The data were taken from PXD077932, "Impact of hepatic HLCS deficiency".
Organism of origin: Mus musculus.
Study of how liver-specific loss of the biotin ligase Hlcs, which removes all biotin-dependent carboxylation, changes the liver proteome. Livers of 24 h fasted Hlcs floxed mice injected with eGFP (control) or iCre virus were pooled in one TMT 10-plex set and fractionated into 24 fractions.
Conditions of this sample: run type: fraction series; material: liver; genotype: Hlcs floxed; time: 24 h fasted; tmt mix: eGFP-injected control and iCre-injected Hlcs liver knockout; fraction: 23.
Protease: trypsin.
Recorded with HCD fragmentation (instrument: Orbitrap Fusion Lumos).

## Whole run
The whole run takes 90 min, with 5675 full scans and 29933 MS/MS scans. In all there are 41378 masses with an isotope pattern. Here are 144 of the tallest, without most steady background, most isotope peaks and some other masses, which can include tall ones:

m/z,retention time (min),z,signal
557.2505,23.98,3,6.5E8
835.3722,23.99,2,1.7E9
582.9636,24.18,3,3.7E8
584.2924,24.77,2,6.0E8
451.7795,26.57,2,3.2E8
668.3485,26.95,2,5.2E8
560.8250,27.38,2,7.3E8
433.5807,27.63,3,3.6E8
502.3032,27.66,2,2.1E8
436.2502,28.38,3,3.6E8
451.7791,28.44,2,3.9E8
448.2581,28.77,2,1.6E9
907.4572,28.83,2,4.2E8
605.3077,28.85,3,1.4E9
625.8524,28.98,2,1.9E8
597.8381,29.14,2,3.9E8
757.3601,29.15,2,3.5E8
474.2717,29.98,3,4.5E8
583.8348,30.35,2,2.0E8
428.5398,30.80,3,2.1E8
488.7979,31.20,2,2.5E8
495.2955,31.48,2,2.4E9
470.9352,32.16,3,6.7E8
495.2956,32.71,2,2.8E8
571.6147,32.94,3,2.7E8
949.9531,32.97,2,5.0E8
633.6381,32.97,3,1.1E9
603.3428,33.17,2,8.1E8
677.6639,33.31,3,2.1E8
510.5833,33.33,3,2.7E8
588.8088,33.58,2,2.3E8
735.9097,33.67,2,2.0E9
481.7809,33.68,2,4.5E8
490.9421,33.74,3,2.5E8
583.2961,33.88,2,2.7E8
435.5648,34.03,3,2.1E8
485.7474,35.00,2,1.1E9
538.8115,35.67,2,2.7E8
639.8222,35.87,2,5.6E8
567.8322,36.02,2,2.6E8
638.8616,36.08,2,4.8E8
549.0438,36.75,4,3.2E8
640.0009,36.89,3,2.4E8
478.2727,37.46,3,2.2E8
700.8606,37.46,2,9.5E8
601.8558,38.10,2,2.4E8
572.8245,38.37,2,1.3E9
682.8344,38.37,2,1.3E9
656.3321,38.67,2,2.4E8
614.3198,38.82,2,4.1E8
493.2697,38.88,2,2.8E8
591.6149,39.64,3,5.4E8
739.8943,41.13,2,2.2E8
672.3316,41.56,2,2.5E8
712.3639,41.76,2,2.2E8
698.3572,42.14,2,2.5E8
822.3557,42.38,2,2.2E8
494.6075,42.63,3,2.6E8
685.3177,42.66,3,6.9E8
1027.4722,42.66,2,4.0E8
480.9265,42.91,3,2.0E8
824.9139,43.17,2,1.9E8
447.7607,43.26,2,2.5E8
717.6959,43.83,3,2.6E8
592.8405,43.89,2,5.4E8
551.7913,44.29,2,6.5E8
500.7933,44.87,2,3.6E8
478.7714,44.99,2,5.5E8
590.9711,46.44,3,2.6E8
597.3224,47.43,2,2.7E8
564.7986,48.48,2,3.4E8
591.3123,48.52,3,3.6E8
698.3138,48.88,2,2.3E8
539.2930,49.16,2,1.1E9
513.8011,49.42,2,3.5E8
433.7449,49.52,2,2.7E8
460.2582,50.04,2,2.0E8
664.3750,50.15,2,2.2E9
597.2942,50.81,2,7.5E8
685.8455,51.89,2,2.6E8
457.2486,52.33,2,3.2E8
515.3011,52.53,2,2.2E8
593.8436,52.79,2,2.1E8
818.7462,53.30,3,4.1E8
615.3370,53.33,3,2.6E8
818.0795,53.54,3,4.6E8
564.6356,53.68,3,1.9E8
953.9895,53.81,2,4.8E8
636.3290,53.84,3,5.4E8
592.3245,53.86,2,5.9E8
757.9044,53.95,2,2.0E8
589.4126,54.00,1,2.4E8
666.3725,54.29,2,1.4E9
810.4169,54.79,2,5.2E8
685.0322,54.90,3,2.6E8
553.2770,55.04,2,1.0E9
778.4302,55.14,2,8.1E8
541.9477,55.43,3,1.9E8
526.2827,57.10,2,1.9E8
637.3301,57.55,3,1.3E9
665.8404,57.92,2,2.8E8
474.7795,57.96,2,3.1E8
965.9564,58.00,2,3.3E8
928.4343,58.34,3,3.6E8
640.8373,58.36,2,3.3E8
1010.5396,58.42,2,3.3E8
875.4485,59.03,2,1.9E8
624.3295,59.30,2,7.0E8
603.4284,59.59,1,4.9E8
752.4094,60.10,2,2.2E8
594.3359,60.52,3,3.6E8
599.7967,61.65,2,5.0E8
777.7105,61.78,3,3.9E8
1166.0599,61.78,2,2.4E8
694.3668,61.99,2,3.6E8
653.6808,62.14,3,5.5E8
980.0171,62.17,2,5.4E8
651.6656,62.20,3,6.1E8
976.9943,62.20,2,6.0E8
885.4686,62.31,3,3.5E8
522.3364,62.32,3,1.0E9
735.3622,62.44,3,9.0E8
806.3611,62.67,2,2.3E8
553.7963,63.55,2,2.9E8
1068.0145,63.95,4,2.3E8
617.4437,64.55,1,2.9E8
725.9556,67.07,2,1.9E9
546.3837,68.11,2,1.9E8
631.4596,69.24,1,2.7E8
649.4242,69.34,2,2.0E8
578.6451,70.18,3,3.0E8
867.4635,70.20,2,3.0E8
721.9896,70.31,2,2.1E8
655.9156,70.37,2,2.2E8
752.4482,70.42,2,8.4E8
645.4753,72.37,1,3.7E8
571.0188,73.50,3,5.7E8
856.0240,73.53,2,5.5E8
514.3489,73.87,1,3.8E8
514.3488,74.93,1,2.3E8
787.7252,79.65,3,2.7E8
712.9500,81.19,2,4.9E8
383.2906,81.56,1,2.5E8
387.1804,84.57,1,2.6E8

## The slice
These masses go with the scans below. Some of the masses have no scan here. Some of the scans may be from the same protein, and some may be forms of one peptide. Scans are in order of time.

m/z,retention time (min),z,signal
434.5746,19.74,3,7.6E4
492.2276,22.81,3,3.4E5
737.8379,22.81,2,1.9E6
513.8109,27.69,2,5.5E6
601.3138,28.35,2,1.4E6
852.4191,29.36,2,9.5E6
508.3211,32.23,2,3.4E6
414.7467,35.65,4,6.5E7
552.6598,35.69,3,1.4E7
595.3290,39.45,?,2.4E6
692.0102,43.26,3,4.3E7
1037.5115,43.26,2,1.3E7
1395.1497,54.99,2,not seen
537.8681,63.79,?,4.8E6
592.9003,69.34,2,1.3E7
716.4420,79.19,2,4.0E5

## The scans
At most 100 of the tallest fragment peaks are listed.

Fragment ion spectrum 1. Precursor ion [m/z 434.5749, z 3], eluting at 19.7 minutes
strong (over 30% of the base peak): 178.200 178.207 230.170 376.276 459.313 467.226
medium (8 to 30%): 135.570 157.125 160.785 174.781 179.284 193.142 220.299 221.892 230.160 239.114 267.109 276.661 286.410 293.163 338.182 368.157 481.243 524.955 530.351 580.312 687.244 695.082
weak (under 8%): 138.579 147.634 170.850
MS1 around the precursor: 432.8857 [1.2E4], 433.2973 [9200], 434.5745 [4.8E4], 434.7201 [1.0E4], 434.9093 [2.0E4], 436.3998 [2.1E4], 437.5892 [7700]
Possible peptides:
  VTHELQAM[Oxidation]K[TMT6plex]	very strong
Fragment matches:
- 376.276: y1
- 338.182: b3
- 467.226: b4
- 580.312: b5
- 459.313: y2-CH4SO
- 530.351: y3-CH4SO
- 368.157: THE internal
- 481.243: THEL internal
- 230.170: tag ion

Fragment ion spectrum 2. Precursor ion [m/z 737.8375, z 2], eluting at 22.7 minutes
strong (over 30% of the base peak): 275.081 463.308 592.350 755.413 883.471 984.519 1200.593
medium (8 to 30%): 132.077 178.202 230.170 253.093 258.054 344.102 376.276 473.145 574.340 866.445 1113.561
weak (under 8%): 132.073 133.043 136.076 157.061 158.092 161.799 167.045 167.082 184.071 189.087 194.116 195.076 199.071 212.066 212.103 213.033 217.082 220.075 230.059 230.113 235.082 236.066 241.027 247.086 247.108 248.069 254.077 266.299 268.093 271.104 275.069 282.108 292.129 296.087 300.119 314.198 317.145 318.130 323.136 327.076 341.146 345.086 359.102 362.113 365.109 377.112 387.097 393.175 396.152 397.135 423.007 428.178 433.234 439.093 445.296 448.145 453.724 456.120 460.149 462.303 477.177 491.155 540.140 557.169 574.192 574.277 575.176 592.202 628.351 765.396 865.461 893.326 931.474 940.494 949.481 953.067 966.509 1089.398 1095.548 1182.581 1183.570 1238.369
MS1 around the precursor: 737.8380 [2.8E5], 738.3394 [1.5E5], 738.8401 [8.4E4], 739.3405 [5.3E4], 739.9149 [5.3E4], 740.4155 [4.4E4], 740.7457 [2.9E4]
Possible peptides:
  NC[Carbamidomethyl]SETQYESK[TMT6plex]	very strong
Fragment matches:
- 376.276: y1
- 463.308: y2
- 592.350: y3
- 755.413: y4
- 883.471: y5
- 984.519: y6
- 1113.561: y7
- 1200.593: y8
- 275.081: b2
- 362.113: b3
- 491.155: b4
- 592.202: b5
- 445.296: y2-H2O
- 574.340: y3-H2O
- 865.461: y5-H2O
- 866.445: y5-NH3
- 433.234: y5-H2O^2
- 966.509: y6-H2O
- 1095.548: y7-H2O
- 1182.581: y8-H2O
- 1183.570: y8-NH3
- 258.054: b2-NH3
- 344.102: b3-H2O
- 345.086: b3-NH3
- 473.145: b4-H2O
- 574.192: b5-H2O
- 575.176: b5-NH3
- 247.086: a2
- 189.087: SE-CO internal
- 199.071: SE-H2O internal
- 212.103: TQ-H2O internal
- 217.082: SE internal
- 220.075: C[Carbamidomethyl]S-CO internal
- 230.059: C[Carbamidomethyl]S-H2O internal
- 230.113: TQ internal
- 248.069: C[Carbamidomethyl]S internal
- 292.129: QY internal
- 300.119: SET-H2O internal
- 318.130: SET internal
- 359.102: C[Carbamidomethyl]SE-H2O internal
- 377.112: C[Carbamidomethyl]SE internal
- 393.175: TQY internal
- 133.043: imm. C(cam)
- 136.076: imm. Y
- 230.170: tag ion

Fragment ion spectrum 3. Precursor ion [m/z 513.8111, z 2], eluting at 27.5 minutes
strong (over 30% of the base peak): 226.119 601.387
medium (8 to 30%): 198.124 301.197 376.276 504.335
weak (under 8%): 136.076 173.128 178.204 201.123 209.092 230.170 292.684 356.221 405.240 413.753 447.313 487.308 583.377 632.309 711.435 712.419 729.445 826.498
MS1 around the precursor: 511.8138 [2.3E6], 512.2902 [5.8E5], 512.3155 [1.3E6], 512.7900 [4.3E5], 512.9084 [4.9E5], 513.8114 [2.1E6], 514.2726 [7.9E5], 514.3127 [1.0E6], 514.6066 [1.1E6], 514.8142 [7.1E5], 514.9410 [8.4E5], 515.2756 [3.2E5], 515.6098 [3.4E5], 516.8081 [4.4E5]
Possible peptides:
  SLPQPQK[TMT6plex]	very strong
Fragment matches:
- 376.276: y1
- 504.335: y2
- 601.387: y3
- 729.445: y4
- 826.498: y5
- 413.753: y5^2
- 201.123: b2
- 487.308: y2-NH3
- 583.377: y3-H2O
- 711.435: y4-H2O
- 712.419: y4-NH3
- 405.240: y5-NH3^2
- 173.128: a2
- 198.124: PQ-CO internal
- 226.119: PQ internal
- 230.170: tag ion

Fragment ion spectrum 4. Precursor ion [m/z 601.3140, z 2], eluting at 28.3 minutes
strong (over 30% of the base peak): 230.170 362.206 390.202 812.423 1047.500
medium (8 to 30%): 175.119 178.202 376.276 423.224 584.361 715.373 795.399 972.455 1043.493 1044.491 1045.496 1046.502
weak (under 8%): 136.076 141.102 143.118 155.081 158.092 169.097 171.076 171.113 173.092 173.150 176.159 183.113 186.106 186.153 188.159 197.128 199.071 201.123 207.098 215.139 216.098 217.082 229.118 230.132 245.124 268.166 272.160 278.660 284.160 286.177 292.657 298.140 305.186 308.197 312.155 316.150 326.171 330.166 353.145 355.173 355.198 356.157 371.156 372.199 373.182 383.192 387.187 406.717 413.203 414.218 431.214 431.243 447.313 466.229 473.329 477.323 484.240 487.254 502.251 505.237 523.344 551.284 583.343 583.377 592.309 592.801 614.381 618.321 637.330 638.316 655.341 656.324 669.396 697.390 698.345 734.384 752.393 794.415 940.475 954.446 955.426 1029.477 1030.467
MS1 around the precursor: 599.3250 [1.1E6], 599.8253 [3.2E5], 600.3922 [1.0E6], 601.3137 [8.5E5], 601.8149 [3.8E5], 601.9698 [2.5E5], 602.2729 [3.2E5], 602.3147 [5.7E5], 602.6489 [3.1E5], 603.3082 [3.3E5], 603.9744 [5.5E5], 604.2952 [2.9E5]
Possible peptides:
  [TMT6plex]-C[Carbamidomethyl]PPLDQSR	very strong
Fragment matches:
- 175.119: y1
- 505.237: y4
- 618.321: y5
- 715.373: y6
- 406.717: y7^2
- 390.202: b1
- 487.254: b2
- 697.390: b4
- 812.423: b5
- 940.475: b6
- 158.092: y1-NH3
- 245.124: y2-NH3
- 372.199: y3-H2O
- 373.182: y3-NH3
- 698.345: y6-NH3
- 795.399: y7-NH3
- 362.206: a1
- 669.396: a4
- 592.309: p-H2O^2
- 592.801: p-NH3^2
- 308.197: PPL internal
- 326.171: PLD internal
- 423.224: PPLD internal
- 551.284: PPLDQ internal
- 638.316: PPLDQS internal
- 230.170: tag ion

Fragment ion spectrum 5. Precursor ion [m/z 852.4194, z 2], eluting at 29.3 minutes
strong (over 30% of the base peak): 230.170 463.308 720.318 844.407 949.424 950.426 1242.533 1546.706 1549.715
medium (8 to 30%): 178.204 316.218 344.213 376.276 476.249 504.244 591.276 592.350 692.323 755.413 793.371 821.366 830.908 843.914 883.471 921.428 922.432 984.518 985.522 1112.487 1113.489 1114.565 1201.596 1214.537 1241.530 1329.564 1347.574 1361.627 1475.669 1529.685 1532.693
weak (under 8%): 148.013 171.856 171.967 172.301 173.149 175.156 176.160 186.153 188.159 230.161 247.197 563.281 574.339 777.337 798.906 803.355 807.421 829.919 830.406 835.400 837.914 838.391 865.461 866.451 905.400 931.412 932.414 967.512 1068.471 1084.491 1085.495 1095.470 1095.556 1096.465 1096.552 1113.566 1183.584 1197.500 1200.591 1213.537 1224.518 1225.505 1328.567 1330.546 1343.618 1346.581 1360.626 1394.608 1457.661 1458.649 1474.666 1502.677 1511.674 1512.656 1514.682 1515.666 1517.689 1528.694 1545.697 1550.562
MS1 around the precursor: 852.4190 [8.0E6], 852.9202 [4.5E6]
Against scan 2, this peptide measures about 229.16 Da heavier. Recurring here: that scan's y1, y2, y3, y4, y5, y6, y7 and y8. Shifted by that mass: scan 2's b2 to 504.244, b3 to 591.276, b4 to 720.318, b5 to 821.366.
Possible peptides:
  [TMT6plex]-NC[Carbamidomethyl]SETQYESK[TMT6plex]	very strong
Fragment matches:
- 376.276: y1
- 463.308: y2
- 592.350: y3
- 755.413: y4
- 883.471: y5
- 984.518: y6
- 1113.566: y7
- 1200.591: y8
- 1360.626: y9
- 344.213: b1
- 504.244: b2
- 591.276: b3
- 720.318: b4
- 821.366: b5
- 949.424: b6
- 1112.487: b7
- 1241.530: b8
- 1328.567: b9
- 574.339: y3-H2O
- 865.461: y5-H2O
- 866.451: y5-NH3
- 1095.556: y7-H2O
- 803.355: b5-H2O
- 931.412: b6-H2O
- 1095.470: b7-NH3
- 316.218: a1
- 476.249: a2
- 563.281: a3
- 692.323: a4
- 793.371: a5
- 921.428: a6
- 1084.491: a7
- 1213.537: a8
- 230.170: tag ion
- 922.432: a6 isotope
- 950.426: b6 isotope
- 1085.495: a7 isotope
- 1096.465: b7-NH3 isotope

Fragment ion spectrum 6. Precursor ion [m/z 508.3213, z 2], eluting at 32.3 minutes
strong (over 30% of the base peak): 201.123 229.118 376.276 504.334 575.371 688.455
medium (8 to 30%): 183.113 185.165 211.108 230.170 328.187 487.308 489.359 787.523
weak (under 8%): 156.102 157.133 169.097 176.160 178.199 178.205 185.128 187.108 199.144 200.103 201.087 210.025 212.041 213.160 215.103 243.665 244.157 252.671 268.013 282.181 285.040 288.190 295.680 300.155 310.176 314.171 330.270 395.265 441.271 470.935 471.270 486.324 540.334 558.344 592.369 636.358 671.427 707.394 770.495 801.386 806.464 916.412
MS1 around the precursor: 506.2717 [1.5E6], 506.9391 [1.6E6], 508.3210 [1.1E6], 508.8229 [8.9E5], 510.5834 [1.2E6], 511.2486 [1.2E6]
Possible peptides:
  EVVIAQK[TMT6plex]	very strong
Fragment matches:
- 376.276: y1
- 504.334: y2
- 575.371: y3
- 688.455: y4
- 787.523: y5
- 229.118: b2
- 328.187: b3
- 441.271: b4
- 486.324: y2-H2O
- 487.308: y2-NH3
- 558.344: y3-NH3
- 671.427: y4-NH3
- 770.495: y5-NH3
- 211.108: b2-H2O
- 310.176: b3-H2O
- 201.123: a2
- 157.133: IA-CO internal
- 185.128: IA internal
- 185.165: VI-CO internal
- 199.144: VV internal
- 200.103: AQ internal
- 213.160: VI internal
- 230.170: tag ion

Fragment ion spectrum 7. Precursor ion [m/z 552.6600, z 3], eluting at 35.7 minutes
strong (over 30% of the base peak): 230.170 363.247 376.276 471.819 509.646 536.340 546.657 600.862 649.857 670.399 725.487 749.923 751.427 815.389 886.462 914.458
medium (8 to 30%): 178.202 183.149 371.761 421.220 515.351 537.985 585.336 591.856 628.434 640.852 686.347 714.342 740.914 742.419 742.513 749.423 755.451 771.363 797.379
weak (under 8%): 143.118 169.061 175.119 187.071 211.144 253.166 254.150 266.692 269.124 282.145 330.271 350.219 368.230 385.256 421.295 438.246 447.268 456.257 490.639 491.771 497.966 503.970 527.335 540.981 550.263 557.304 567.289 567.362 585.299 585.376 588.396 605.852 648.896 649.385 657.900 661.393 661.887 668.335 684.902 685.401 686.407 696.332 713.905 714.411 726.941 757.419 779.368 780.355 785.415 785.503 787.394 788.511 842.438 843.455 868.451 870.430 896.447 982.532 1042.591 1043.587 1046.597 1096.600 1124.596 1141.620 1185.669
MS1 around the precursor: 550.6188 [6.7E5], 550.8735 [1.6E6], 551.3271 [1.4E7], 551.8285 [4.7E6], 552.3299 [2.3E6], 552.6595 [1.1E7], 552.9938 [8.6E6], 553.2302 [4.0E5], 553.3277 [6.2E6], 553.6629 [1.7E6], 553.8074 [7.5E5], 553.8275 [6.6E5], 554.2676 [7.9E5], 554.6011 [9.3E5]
Possible peptides:
  EGIREETVPLRK[TMT6plex]	very strong
Fragment matches:
- 376.276: y1
- 266.692: y2^2
- 742.513: y4
- 371.761: y4^2
- 421.295: y5^2
- 471.819: y6^2
- 536.340: y7^2
- 600.862: y8^2
- 490.639: y10^3
- 509.646: y11^3
- 187.071: b2
- 456.257: b4
- 585.299: b5
- 714.342: b6
- 815.389: b7
- 914.458: b8
- 1124.596: b10
- 640.852: b11^2
- 515.351: y2-NH3
- 628.434: y3-NH3
- 725.487: y4-NH3
- 363.247: y4-NH3^2
- 527.335: y7-H2O^2
- 591.856: y8-H2O^2
- 670.399: y9-NH3^2
- 726.941: y10-NH3^2
- 755.451: y11-NH3^2
- 169.061: b2-H2O
- 282.145: b3-H2O
- 438.246: b4-H2O
- 567.289: b5-H2O
- 696.332: b6-H2O
- 797.379: b7-H2O
- 896.447: b8-H2O
- 557.304: a5
- 686.347: a6
- 787.394: a7
- 886.462: a8
- 1096.600: a10
- 546.657: p-H2O^3
- 183.149: PL-CO internal
- 211.144: PL internal
- 230.170: tag ion

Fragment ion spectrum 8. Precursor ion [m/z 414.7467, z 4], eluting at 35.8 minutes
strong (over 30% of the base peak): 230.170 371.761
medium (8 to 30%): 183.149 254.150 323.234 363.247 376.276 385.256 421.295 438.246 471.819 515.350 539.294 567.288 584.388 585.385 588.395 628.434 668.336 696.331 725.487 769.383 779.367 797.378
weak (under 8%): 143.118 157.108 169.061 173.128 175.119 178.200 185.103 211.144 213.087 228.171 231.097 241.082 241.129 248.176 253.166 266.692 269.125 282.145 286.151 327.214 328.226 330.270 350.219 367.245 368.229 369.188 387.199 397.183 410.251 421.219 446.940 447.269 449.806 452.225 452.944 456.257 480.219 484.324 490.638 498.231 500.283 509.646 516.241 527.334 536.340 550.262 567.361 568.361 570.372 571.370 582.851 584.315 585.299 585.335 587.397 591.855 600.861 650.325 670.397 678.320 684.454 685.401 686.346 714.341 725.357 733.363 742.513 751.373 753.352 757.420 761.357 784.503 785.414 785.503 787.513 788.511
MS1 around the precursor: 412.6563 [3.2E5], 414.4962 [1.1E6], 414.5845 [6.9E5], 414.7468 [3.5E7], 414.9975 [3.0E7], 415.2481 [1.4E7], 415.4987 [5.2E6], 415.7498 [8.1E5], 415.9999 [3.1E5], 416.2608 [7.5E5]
Same neutral mass as scan 7, in a different charge state and at about the same time. The peaks in common include that scan's y4, y4^2, y5^2, y6^2, y7^2, y8^2, y10^3 and y11^3.
Possible peptides:
  EGIREETVPLRK[TMT6plex]	very strong
Fragment matches:
- 376.276: y1
- 266.692: y2^2
- 323.234: y3^2
- 742.513: y4
- 371.761: y4^2
- 248.176: y4^3
- 421.295: y5^2
- 471.819: y6^2
- 536.340: y7^2
- 600.861: y8^2
- 452.944: y9^3
- 490.638: y10^3
- 368.229: y10^4
- 509.646: y11^3
- 456.257: b4
- 585.299: b5
- 714.341: b6
- 515.350: y2-NH3
- 628.434: y3-NH3
- 725.487: y4-NH3
- 363.247: y4-NH3^2
- 527.334: y7-H2O^2
- 591.855: y8-H2O^2
- 670.397: y9-NH3^2
- 169.061: b2-H2O
- 282.145: b3-H2O
- 438.246: b4-H2O
- 567.288: b5-H2O
- 696.331: b6-H2O
- 797.378: b7-H2O
- 686.346: a6
- 183.149: PL-CO internal
- 211.144: PL internal
- 213.087: ET-H2O internal
- 231.097: ET internal
- 286.151: RE internal
- 327.214: GIR internal
- 367.245: PLR internal
- 516.241: REET internal
- 230.170: tag ion

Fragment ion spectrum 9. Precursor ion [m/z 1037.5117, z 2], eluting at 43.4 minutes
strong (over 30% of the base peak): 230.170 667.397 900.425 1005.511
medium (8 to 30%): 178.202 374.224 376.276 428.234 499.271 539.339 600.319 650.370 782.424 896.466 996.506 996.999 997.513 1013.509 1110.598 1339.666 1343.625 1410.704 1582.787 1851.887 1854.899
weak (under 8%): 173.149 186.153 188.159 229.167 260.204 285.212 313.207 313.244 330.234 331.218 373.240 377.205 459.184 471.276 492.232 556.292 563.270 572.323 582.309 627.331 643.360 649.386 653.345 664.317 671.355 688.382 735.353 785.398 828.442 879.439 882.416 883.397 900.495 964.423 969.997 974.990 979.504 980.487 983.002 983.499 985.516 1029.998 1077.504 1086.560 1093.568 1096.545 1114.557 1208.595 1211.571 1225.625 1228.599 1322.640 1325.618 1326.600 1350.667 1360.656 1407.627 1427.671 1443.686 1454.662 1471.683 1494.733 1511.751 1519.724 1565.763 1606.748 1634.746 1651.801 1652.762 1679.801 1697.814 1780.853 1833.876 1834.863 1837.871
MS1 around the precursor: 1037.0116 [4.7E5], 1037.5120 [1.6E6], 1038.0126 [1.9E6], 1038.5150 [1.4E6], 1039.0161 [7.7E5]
Possible peptides:
  [TMT6plex]-M[Oxidation]DATANDITNDQYK[TMT6plex]	very strong
Fragment matches:
- 376.276: y1
- 539.339: y2
- 667.397: y3
- 782.424: y4
- 896.466: y5
- 997.513: y6
- 1110.598: y7
- 1225.625: y8
- 1339.666: y9
- 1410.704: y10
- 1511.751: y11
- 1582.787: y12
- 1697.814: y13
- 377.205: b1
- 492.232: b2
- 563.270: b3
- 664.317: b4
- 735.353: b5
- 964.423: b7
- 1077.504: b8
- 1407.627: b11
- 649.386: y3-H2O
- 650.370: y3-NH3
- 879.439: y5-NH3
- 979.504: y6-H2O
- 980.487: y6-NH3
- 1093.568: y7-NH3
- 1208.595: y8-NH3
- 1322.640: y9-NH3
- 1494.733: y11-NH3
- 1565.763: y12-NH3
- 1679.801: y13-H2O
- 428.234: b2-CH4SO
- 499.271: b3-CH4SO
- 600.319: b4-CH4SO
- 671.355: b5-CH4SO
- 785.398: b6-CH4SO
- 900.425: b7-CH4SO
- 1013.509: b8-CH4SO
- 1114.557: b9-CH4SO
- 1228.599: b10-CH4SO
- 1343.625: b11-CH4SO
- 1471.683: b12-CH4SO
- 1634.746: b13-CH4SO
- 1005.511: p-CH4SO^2
- 459.184: TNDQ internal
- 230.170: tag ion

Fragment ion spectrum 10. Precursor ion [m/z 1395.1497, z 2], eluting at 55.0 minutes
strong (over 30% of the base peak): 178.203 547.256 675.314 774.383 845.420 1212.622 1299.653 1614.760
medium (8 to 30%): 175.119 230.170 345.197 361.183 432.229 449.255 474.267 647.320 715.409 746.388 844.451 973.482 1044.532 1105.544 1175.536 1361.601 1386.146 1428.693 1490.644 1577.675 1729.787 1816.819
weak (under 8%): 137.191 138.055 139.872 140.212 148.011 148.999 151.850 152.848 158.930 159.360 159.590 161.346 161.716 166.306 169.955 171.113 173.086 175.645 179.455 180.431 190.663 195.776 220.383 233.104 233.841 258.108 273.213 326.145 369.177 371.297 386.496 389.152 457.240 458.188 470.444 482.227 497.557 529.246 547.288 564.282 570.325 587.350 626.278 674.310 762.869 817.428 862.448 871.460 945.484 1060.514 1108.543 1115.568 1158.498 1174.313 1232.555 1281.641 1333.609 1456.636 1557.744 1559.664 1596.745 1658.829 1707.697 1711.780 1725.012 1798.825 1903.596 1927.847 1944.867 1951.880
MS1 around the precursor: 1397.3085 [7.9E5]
Possible peptides:
  [TMT6plex]-DSDQVAQSDGEESPAAEEQLLGER	very strong
Fragment matches:
- 175.119: y1
- 361.183: y3
- 474.267: y4
- 587.350: y5
- 715.409: y6
- 844.451: y7
- 1044.532: y9
- 1115.568: y10
- 1212.622: y11
- 1299.653: y12
- 1428.693: y13
- 1557.744: y14
- 1614.760: y15
- 1729.787: y16
- 1944.867: y18
- 345.197: b1
- 432.229: b2
- 547.256: b3
- 675.314: b4
- 774.383: b5
- 845.420: b6
- 973.482: b7
- 1060.514: b8
- 1175.536: b9
- 1232.555: b10
- 1361.601: b11
- 1490.644: b12
- 1577.675: b13
- 457.240: y4-NH3
- 570.325: y5-NH3
- 1281.641: y12-H2O
- 1596.745: y15-H2O
- 1711.780: y16-H2O
- 529.246: b3-H2O
- 1559.664: b13-H2O
- 1927.847: b17-H2O
- 647.320: a4
- 746.388: a5
- 817.428: a6
- 945.484: a7
- 1333.609: a11
- 1386.146: p-H2O^2
- 171.113: VA internal
- 258.108: EQ internal
- 369.177: PAAE internal
- 458.188: AEEQ internal
- 626.278: PAAEEQ internal
- 230.170: tag ion

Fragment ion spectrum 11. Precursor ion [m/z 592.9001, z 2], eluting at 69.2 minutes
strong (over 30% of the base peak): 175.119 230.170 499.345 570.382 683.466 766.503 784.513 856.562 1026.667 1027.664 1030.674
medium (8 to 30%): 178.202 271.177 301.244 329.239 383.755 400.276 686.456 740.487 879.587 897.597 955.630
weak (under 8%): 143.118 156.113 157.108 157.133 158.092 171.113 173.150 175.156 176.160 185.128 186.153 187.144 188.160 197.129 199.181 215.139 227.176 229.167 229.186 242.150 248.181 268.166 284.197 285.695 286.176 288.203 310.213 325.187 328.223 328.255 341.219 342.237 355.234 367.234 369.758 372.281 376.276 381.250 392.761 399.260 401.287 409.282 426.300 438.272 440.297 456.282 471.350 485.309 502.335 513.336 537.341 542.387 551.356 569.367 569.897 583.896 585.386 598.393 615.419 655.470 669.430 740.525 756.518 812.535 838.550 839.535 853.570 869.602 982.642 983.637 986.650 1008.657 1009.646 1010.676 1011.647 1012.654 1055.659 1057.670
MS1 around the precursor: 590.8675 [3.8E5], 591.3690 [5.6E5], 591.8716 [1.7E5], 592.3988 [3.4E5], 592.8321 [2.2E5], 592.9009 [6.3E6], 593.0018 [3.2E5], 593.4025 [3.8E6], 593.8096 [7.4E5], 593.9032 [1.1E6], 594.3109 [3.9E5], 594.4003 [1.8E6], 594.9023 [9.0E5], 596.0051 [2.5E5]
Possible peptides:
  [TMT6plex]-VAVALTLLR	very strong
Fragment matches:
- 175.119: y1
- 288.203: y2
- 401.287: y3
- 502.335: y4
- 615.419: y5
- 686.456: y6
- 856.562: y8
- 329.239: b1
- 400.276: b2
- 499.345: b3
- 570.382: b4
- 683.466: b5
- 784.513: b6
- 897.597: b7
- 1010.676: b8
- 157.108: y1-H2O
- 158.092: y1-NH3
- 271.177: y2-NH3
- 485.309: y4-NH3
- 598.393: y5-NH3
- 669.430: y6-NH3
- 838.550: y8-H2O
- 839.535: y8-NH3
- 766.503: b6-H2O
- 879.587: b7-H2O
- 301.244: a1
- 372.281: a2
- 471.350: a3
- 542.387: a4
- 655.470: a5
- 756.518: a6
- 869.602: a7
- 583.896: p-H2O^2
- 143.118: AV-CO internal
- 157.133: AL-CO internal
- 171.113: AV internal
- 185.128: AL internal
- 187.144: LT-CO internal
- 197.129: LT-H2O internal
- 199.181: LL-CO internal
- 215.139: LT internal
- 227.176: LL internal
- 242.150: AVA internal
- 268.166: ALT-H2O internal
- 284.197: VAL internal
- 286.176: ALT internal
- 310.213: LTL-H2O internal
- 328.223: LTL internal
- 355.234: AVAL internal
- 399.260: ALTL internal
- 230.170: tag ion

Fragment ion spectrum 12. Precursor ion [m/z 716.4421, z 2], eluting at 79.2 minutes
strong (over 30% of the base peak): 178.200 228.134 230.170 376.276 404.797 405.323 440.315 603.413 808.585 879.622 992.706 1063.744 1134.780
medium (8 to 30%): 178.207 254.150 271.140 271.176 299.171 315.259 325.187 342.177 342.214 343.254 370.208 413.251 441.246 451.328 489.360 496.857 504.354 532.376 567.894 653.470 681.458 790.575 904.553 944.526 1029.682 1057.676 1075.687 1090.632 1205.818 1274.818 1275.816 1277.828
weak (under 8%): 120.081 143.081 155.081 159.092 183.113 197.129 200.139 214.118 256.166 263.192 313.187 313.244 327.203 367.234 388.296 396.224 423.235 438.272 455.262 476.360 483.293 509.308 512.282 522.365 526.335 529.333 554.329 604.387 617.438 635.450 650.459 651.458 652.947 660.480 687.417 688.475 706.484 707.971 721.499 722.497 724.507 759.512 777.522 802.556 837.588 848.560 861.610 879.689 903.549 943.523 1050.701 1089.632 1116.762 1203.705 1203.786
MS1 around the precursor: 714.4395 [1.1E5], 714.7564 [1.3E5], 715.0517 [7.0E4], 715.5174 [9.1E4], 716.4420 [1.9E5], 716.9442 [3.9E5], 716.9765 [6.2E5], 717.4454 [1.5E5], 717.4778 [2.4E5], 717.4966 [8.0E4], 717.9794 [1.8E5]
Possible peptides: no confident match

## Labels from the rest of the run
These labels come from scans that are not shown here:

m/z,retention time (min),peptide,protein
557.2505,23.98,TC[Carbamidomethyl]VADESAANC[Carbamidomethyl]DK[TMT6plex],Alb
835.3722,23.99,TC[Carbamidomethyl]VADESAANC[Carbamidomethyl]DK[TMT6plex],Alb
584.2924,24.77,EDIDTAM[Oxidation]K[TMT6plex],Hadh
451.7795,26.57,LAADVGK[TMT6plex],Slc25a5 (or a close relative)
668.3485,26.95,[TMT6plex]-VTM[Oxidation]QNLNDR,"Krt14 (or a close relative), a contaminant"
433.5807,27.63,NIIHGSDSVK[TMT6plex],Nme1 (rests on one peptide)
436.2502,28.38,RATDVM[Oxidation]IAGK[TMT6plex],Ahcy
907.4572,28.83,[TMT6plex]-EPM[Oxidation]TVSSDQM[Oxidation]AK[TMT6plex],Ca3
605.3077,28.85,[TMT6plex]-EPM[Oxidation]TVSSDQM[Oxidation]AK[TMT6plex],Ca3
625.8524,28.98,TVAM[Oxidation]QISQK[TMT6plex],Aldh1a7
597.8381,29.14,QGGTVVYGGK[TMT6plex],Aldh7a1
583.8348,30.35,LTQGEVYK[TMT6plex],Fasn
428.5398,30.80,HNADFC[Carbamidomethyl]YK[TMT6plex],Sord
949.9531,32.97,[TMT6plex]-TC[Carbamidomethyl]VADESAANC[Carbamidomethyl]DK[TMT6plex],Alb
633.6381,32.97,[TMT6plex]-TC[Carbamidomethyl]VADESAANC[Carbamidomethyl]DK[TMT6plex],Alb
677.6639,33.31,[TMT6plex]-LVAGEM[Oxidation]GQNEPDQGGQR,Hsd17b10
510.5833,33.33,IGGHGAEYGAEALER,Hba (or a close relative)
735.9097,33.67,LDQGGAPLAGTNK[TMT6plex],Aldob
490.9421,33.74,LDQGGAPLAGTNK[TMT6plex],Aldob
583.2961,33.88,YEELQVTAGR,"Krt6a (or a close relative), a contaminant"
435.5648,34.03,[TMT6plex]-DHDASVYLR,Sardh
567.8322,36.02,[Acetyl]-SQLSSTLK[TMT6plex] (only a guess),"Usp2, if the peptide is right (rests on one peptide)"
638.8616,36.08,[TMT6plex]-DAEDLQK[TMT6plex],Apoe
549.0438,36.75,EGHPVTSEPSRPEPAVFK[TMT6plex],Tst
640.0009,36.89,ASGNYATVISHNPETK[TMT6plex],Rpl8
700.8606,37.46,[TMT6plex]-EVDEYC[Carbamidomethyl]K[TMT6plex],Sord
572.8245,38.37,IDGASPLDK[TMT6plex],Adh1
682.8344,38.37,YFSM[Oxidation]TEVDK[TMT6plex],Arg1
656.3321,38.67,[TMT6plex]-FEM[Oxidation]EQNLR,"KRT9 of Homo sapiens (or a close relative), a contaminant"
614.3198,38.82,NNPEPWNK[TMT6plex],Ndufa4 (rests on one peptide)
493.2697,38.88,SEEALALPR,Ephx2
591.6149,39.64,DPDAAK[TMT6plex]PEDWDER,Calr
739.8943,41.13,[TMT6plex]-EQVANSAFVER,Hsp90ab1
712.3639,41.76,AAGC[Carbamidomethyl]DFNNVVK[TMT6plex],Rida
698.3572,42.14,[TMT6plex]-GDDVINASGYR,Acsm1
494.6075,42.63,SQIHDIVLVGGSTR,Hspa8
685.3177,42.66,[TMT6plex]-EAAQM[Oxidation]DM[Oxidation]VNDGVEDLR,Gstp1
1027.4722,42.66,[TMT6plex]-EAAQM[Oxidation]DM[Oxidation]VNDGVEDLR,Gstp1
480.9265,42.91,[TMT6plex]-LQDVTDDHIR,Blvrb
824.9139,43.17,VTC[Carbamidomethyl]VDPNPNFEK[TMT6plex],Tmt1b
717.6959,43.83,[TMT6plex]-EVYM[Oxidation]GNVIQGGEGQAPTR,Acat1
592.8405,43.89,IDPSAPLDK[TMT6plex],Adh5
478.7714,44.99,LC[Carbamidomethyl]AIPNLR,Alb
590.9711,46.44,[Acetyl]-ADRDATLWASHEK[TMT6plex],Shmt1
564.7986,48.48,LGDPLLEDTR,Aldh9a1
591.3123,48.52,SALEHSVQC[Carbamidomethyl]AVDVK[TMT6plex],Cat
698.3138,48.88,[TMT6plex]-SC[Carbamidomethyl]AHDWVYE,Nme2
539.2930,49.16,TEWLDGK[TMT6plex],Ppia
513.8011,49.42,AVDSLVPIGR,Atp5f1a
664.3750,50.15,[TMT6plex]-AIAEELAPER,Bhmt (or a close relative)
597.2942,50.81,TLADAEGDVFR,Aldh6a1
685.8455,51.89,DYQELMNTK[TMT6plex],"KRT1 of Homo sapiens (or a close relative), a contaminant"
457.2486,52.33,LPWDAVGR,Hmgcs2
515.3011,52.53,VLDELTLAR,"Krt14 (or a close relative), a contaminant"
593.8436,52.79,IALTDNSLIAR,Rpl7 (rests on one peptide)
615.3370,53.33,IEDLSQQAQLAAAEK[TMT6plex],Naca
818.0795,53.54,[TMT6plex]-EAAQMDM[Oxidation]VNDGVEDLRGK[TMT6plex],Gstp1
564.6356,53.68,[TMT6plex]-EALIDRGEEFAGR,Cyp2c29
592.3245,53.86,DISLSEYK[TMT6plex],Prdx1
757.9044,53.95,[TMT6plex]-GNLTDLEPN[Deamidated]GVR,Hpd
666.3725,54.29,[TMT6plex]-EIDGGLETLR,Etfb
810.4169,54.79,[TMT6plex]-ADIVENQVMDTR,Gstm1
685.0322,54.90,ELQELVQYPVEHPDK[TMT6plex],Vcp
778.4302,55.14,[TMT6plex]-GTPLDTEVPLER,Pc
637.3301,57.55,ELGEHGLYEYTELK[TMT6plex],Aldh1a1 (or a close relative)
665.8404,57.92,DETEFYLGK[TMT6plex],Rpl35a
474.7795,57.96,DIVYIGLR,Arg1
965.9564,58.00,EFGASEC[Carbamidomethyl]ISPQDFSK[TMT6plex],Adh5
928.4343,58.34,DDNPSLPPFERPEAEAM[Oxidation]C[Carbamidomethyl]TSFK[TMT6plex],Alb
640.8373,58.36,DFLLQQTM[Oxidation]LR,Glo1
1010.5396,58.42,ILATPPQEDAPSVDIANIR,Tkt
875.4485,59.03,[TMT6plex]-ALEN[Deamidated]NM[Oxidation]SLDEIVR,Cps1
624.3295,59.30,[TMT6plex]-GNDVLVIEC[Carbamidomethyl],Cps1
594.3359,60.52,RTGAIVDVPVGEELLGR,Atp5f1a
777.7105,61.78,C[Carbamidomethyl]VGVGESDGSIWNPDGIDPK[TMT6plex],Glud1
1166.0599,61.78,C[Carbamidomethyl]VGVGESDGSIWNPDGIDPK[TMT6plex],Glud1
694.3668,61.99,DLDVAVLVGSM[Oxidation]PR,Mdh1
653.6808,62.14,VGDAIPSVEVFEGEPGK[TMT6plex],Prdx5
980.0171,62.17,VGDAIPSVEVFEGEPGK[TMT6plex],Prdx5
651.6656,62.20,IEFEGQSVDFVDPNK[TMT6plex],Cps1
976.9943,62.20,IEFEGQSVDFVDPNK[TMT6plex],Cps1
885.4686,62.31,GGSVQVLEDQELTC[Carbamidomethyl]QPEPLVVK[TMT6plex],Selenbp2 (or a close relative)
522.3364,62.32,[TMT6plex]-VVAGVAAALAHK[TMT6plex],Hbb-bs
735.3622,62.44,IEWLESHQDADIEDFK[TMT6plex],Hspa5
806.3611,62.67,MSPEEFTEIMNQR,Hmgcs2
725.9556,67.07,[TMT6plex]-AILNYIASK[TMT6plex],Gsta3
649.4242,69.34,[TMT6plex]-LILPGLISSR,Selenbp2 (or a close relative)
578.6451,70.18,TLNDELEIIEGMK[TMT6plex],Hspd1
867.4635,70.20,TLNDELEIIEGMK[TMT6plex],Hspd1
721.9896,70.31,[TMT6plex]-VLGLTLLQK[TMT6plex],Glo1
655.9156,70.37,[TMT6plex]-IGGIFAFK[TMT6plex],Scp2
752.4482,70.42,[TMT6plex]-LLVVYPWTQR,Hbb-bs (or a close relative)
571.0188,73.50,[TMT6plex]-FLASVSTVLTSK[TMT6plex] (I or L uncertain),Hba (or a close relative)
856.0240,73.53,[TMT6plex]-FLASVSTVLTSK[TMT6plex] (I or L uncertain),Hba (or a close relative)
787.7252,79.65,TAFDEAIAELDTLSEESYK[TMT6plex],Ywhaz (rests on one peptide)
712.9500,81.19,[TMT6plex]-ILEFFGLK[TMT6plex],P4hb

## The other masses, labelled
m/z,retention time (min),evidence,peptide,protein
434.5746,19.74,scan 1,VTHELQAM[Oxidation]K[TMT6plex],Psmc3
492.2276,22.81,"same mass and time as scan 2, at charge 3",NC[Carbamidomethyl]SETQYESK[TMT6plex],Ywhag
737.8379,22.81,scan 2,NC[Carbamidomethyl]SETQYESK[TMT6plex],Ywhag
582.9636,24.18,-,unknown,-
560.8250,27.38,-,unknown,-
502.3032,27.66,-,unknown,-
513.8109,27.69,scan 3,SLPQPQK[TMT6plex],Hpx
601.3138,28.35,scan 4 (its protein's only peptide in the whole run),[TMT6plex]-C[Carbamidomethyl]PPLDQSR,Cyp7a1 (rests on one peptide)
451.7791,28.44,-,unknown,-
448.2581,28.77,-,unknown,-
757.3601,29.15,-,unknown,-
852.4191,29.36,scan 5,[TMT6plex]-NC[Carbamidomethyl]SETQYESK[TMT6plex],Ywhag
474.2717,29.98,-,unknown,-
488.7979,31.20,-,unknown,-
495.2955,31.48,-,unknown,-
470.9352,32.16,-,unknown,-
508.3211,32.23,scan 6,EVVIAQK[TMT6plex],Sec31a
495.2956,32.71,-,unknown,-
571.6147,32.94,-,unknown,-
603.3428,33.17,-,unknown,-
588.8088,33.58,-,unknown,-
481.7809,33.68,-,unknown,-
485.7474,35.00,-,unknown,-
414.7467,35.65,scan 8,EGIREETVPLRK[TMT6plex],Psmb1
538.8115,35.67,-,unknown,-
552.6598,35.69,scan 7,EGIREETVPLRK[TMT6plex],Psmb1
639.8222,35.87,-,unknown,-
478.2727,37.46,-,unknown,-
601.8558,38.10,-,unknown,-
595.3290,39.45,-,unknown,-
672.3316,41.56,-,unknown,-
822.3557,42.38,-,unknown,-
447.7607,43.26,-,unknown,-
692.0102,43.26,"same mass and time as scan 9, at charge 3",[TMT6plex]-M[Oxidation]DATANDITNDQYK[TMT6plex],Pdia4
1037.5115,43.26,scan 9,[TMT6plex]-M[Oxidation]DATANDITNDQYK[TMT6plex],Pdia4
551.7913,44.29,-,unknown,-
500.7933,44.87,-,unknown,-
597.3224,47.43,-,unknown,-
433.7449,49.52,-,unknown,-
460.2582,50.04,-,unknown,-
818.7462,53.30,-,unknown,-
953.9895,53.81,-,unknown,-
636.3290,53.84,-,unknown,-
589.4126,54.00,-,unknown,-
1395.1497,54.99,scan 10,[TMT6plex]-DSDQVAQSDGEESPAAEEQLLGER,Sec31a
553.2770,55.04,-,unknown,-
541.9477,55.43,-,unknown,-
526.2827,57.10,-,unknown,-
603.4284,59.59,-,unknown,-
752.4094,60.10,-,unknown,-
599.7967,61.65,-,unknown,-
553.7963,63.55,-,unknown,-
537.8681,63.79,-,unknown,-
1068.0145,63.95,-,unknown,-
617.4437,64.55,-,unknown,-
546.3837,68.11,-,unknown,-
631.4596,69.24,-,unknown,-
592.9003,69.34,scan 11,[TMT6plex]-VAVALTLLR,Cyp4a14 (or a close relative)
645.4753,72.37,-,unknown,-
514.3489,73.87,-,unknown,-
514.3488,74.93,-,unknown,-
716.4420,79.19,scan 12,unknown,-
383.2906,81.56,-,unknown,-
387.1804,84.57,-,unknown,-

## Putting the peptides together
- Scans 6 and 10: 2 peptides of Protein transport protein Sec31A (Sec31a, Q3UPL0). These scans cover residues 112-118 and 519-542 of its 1230 residues.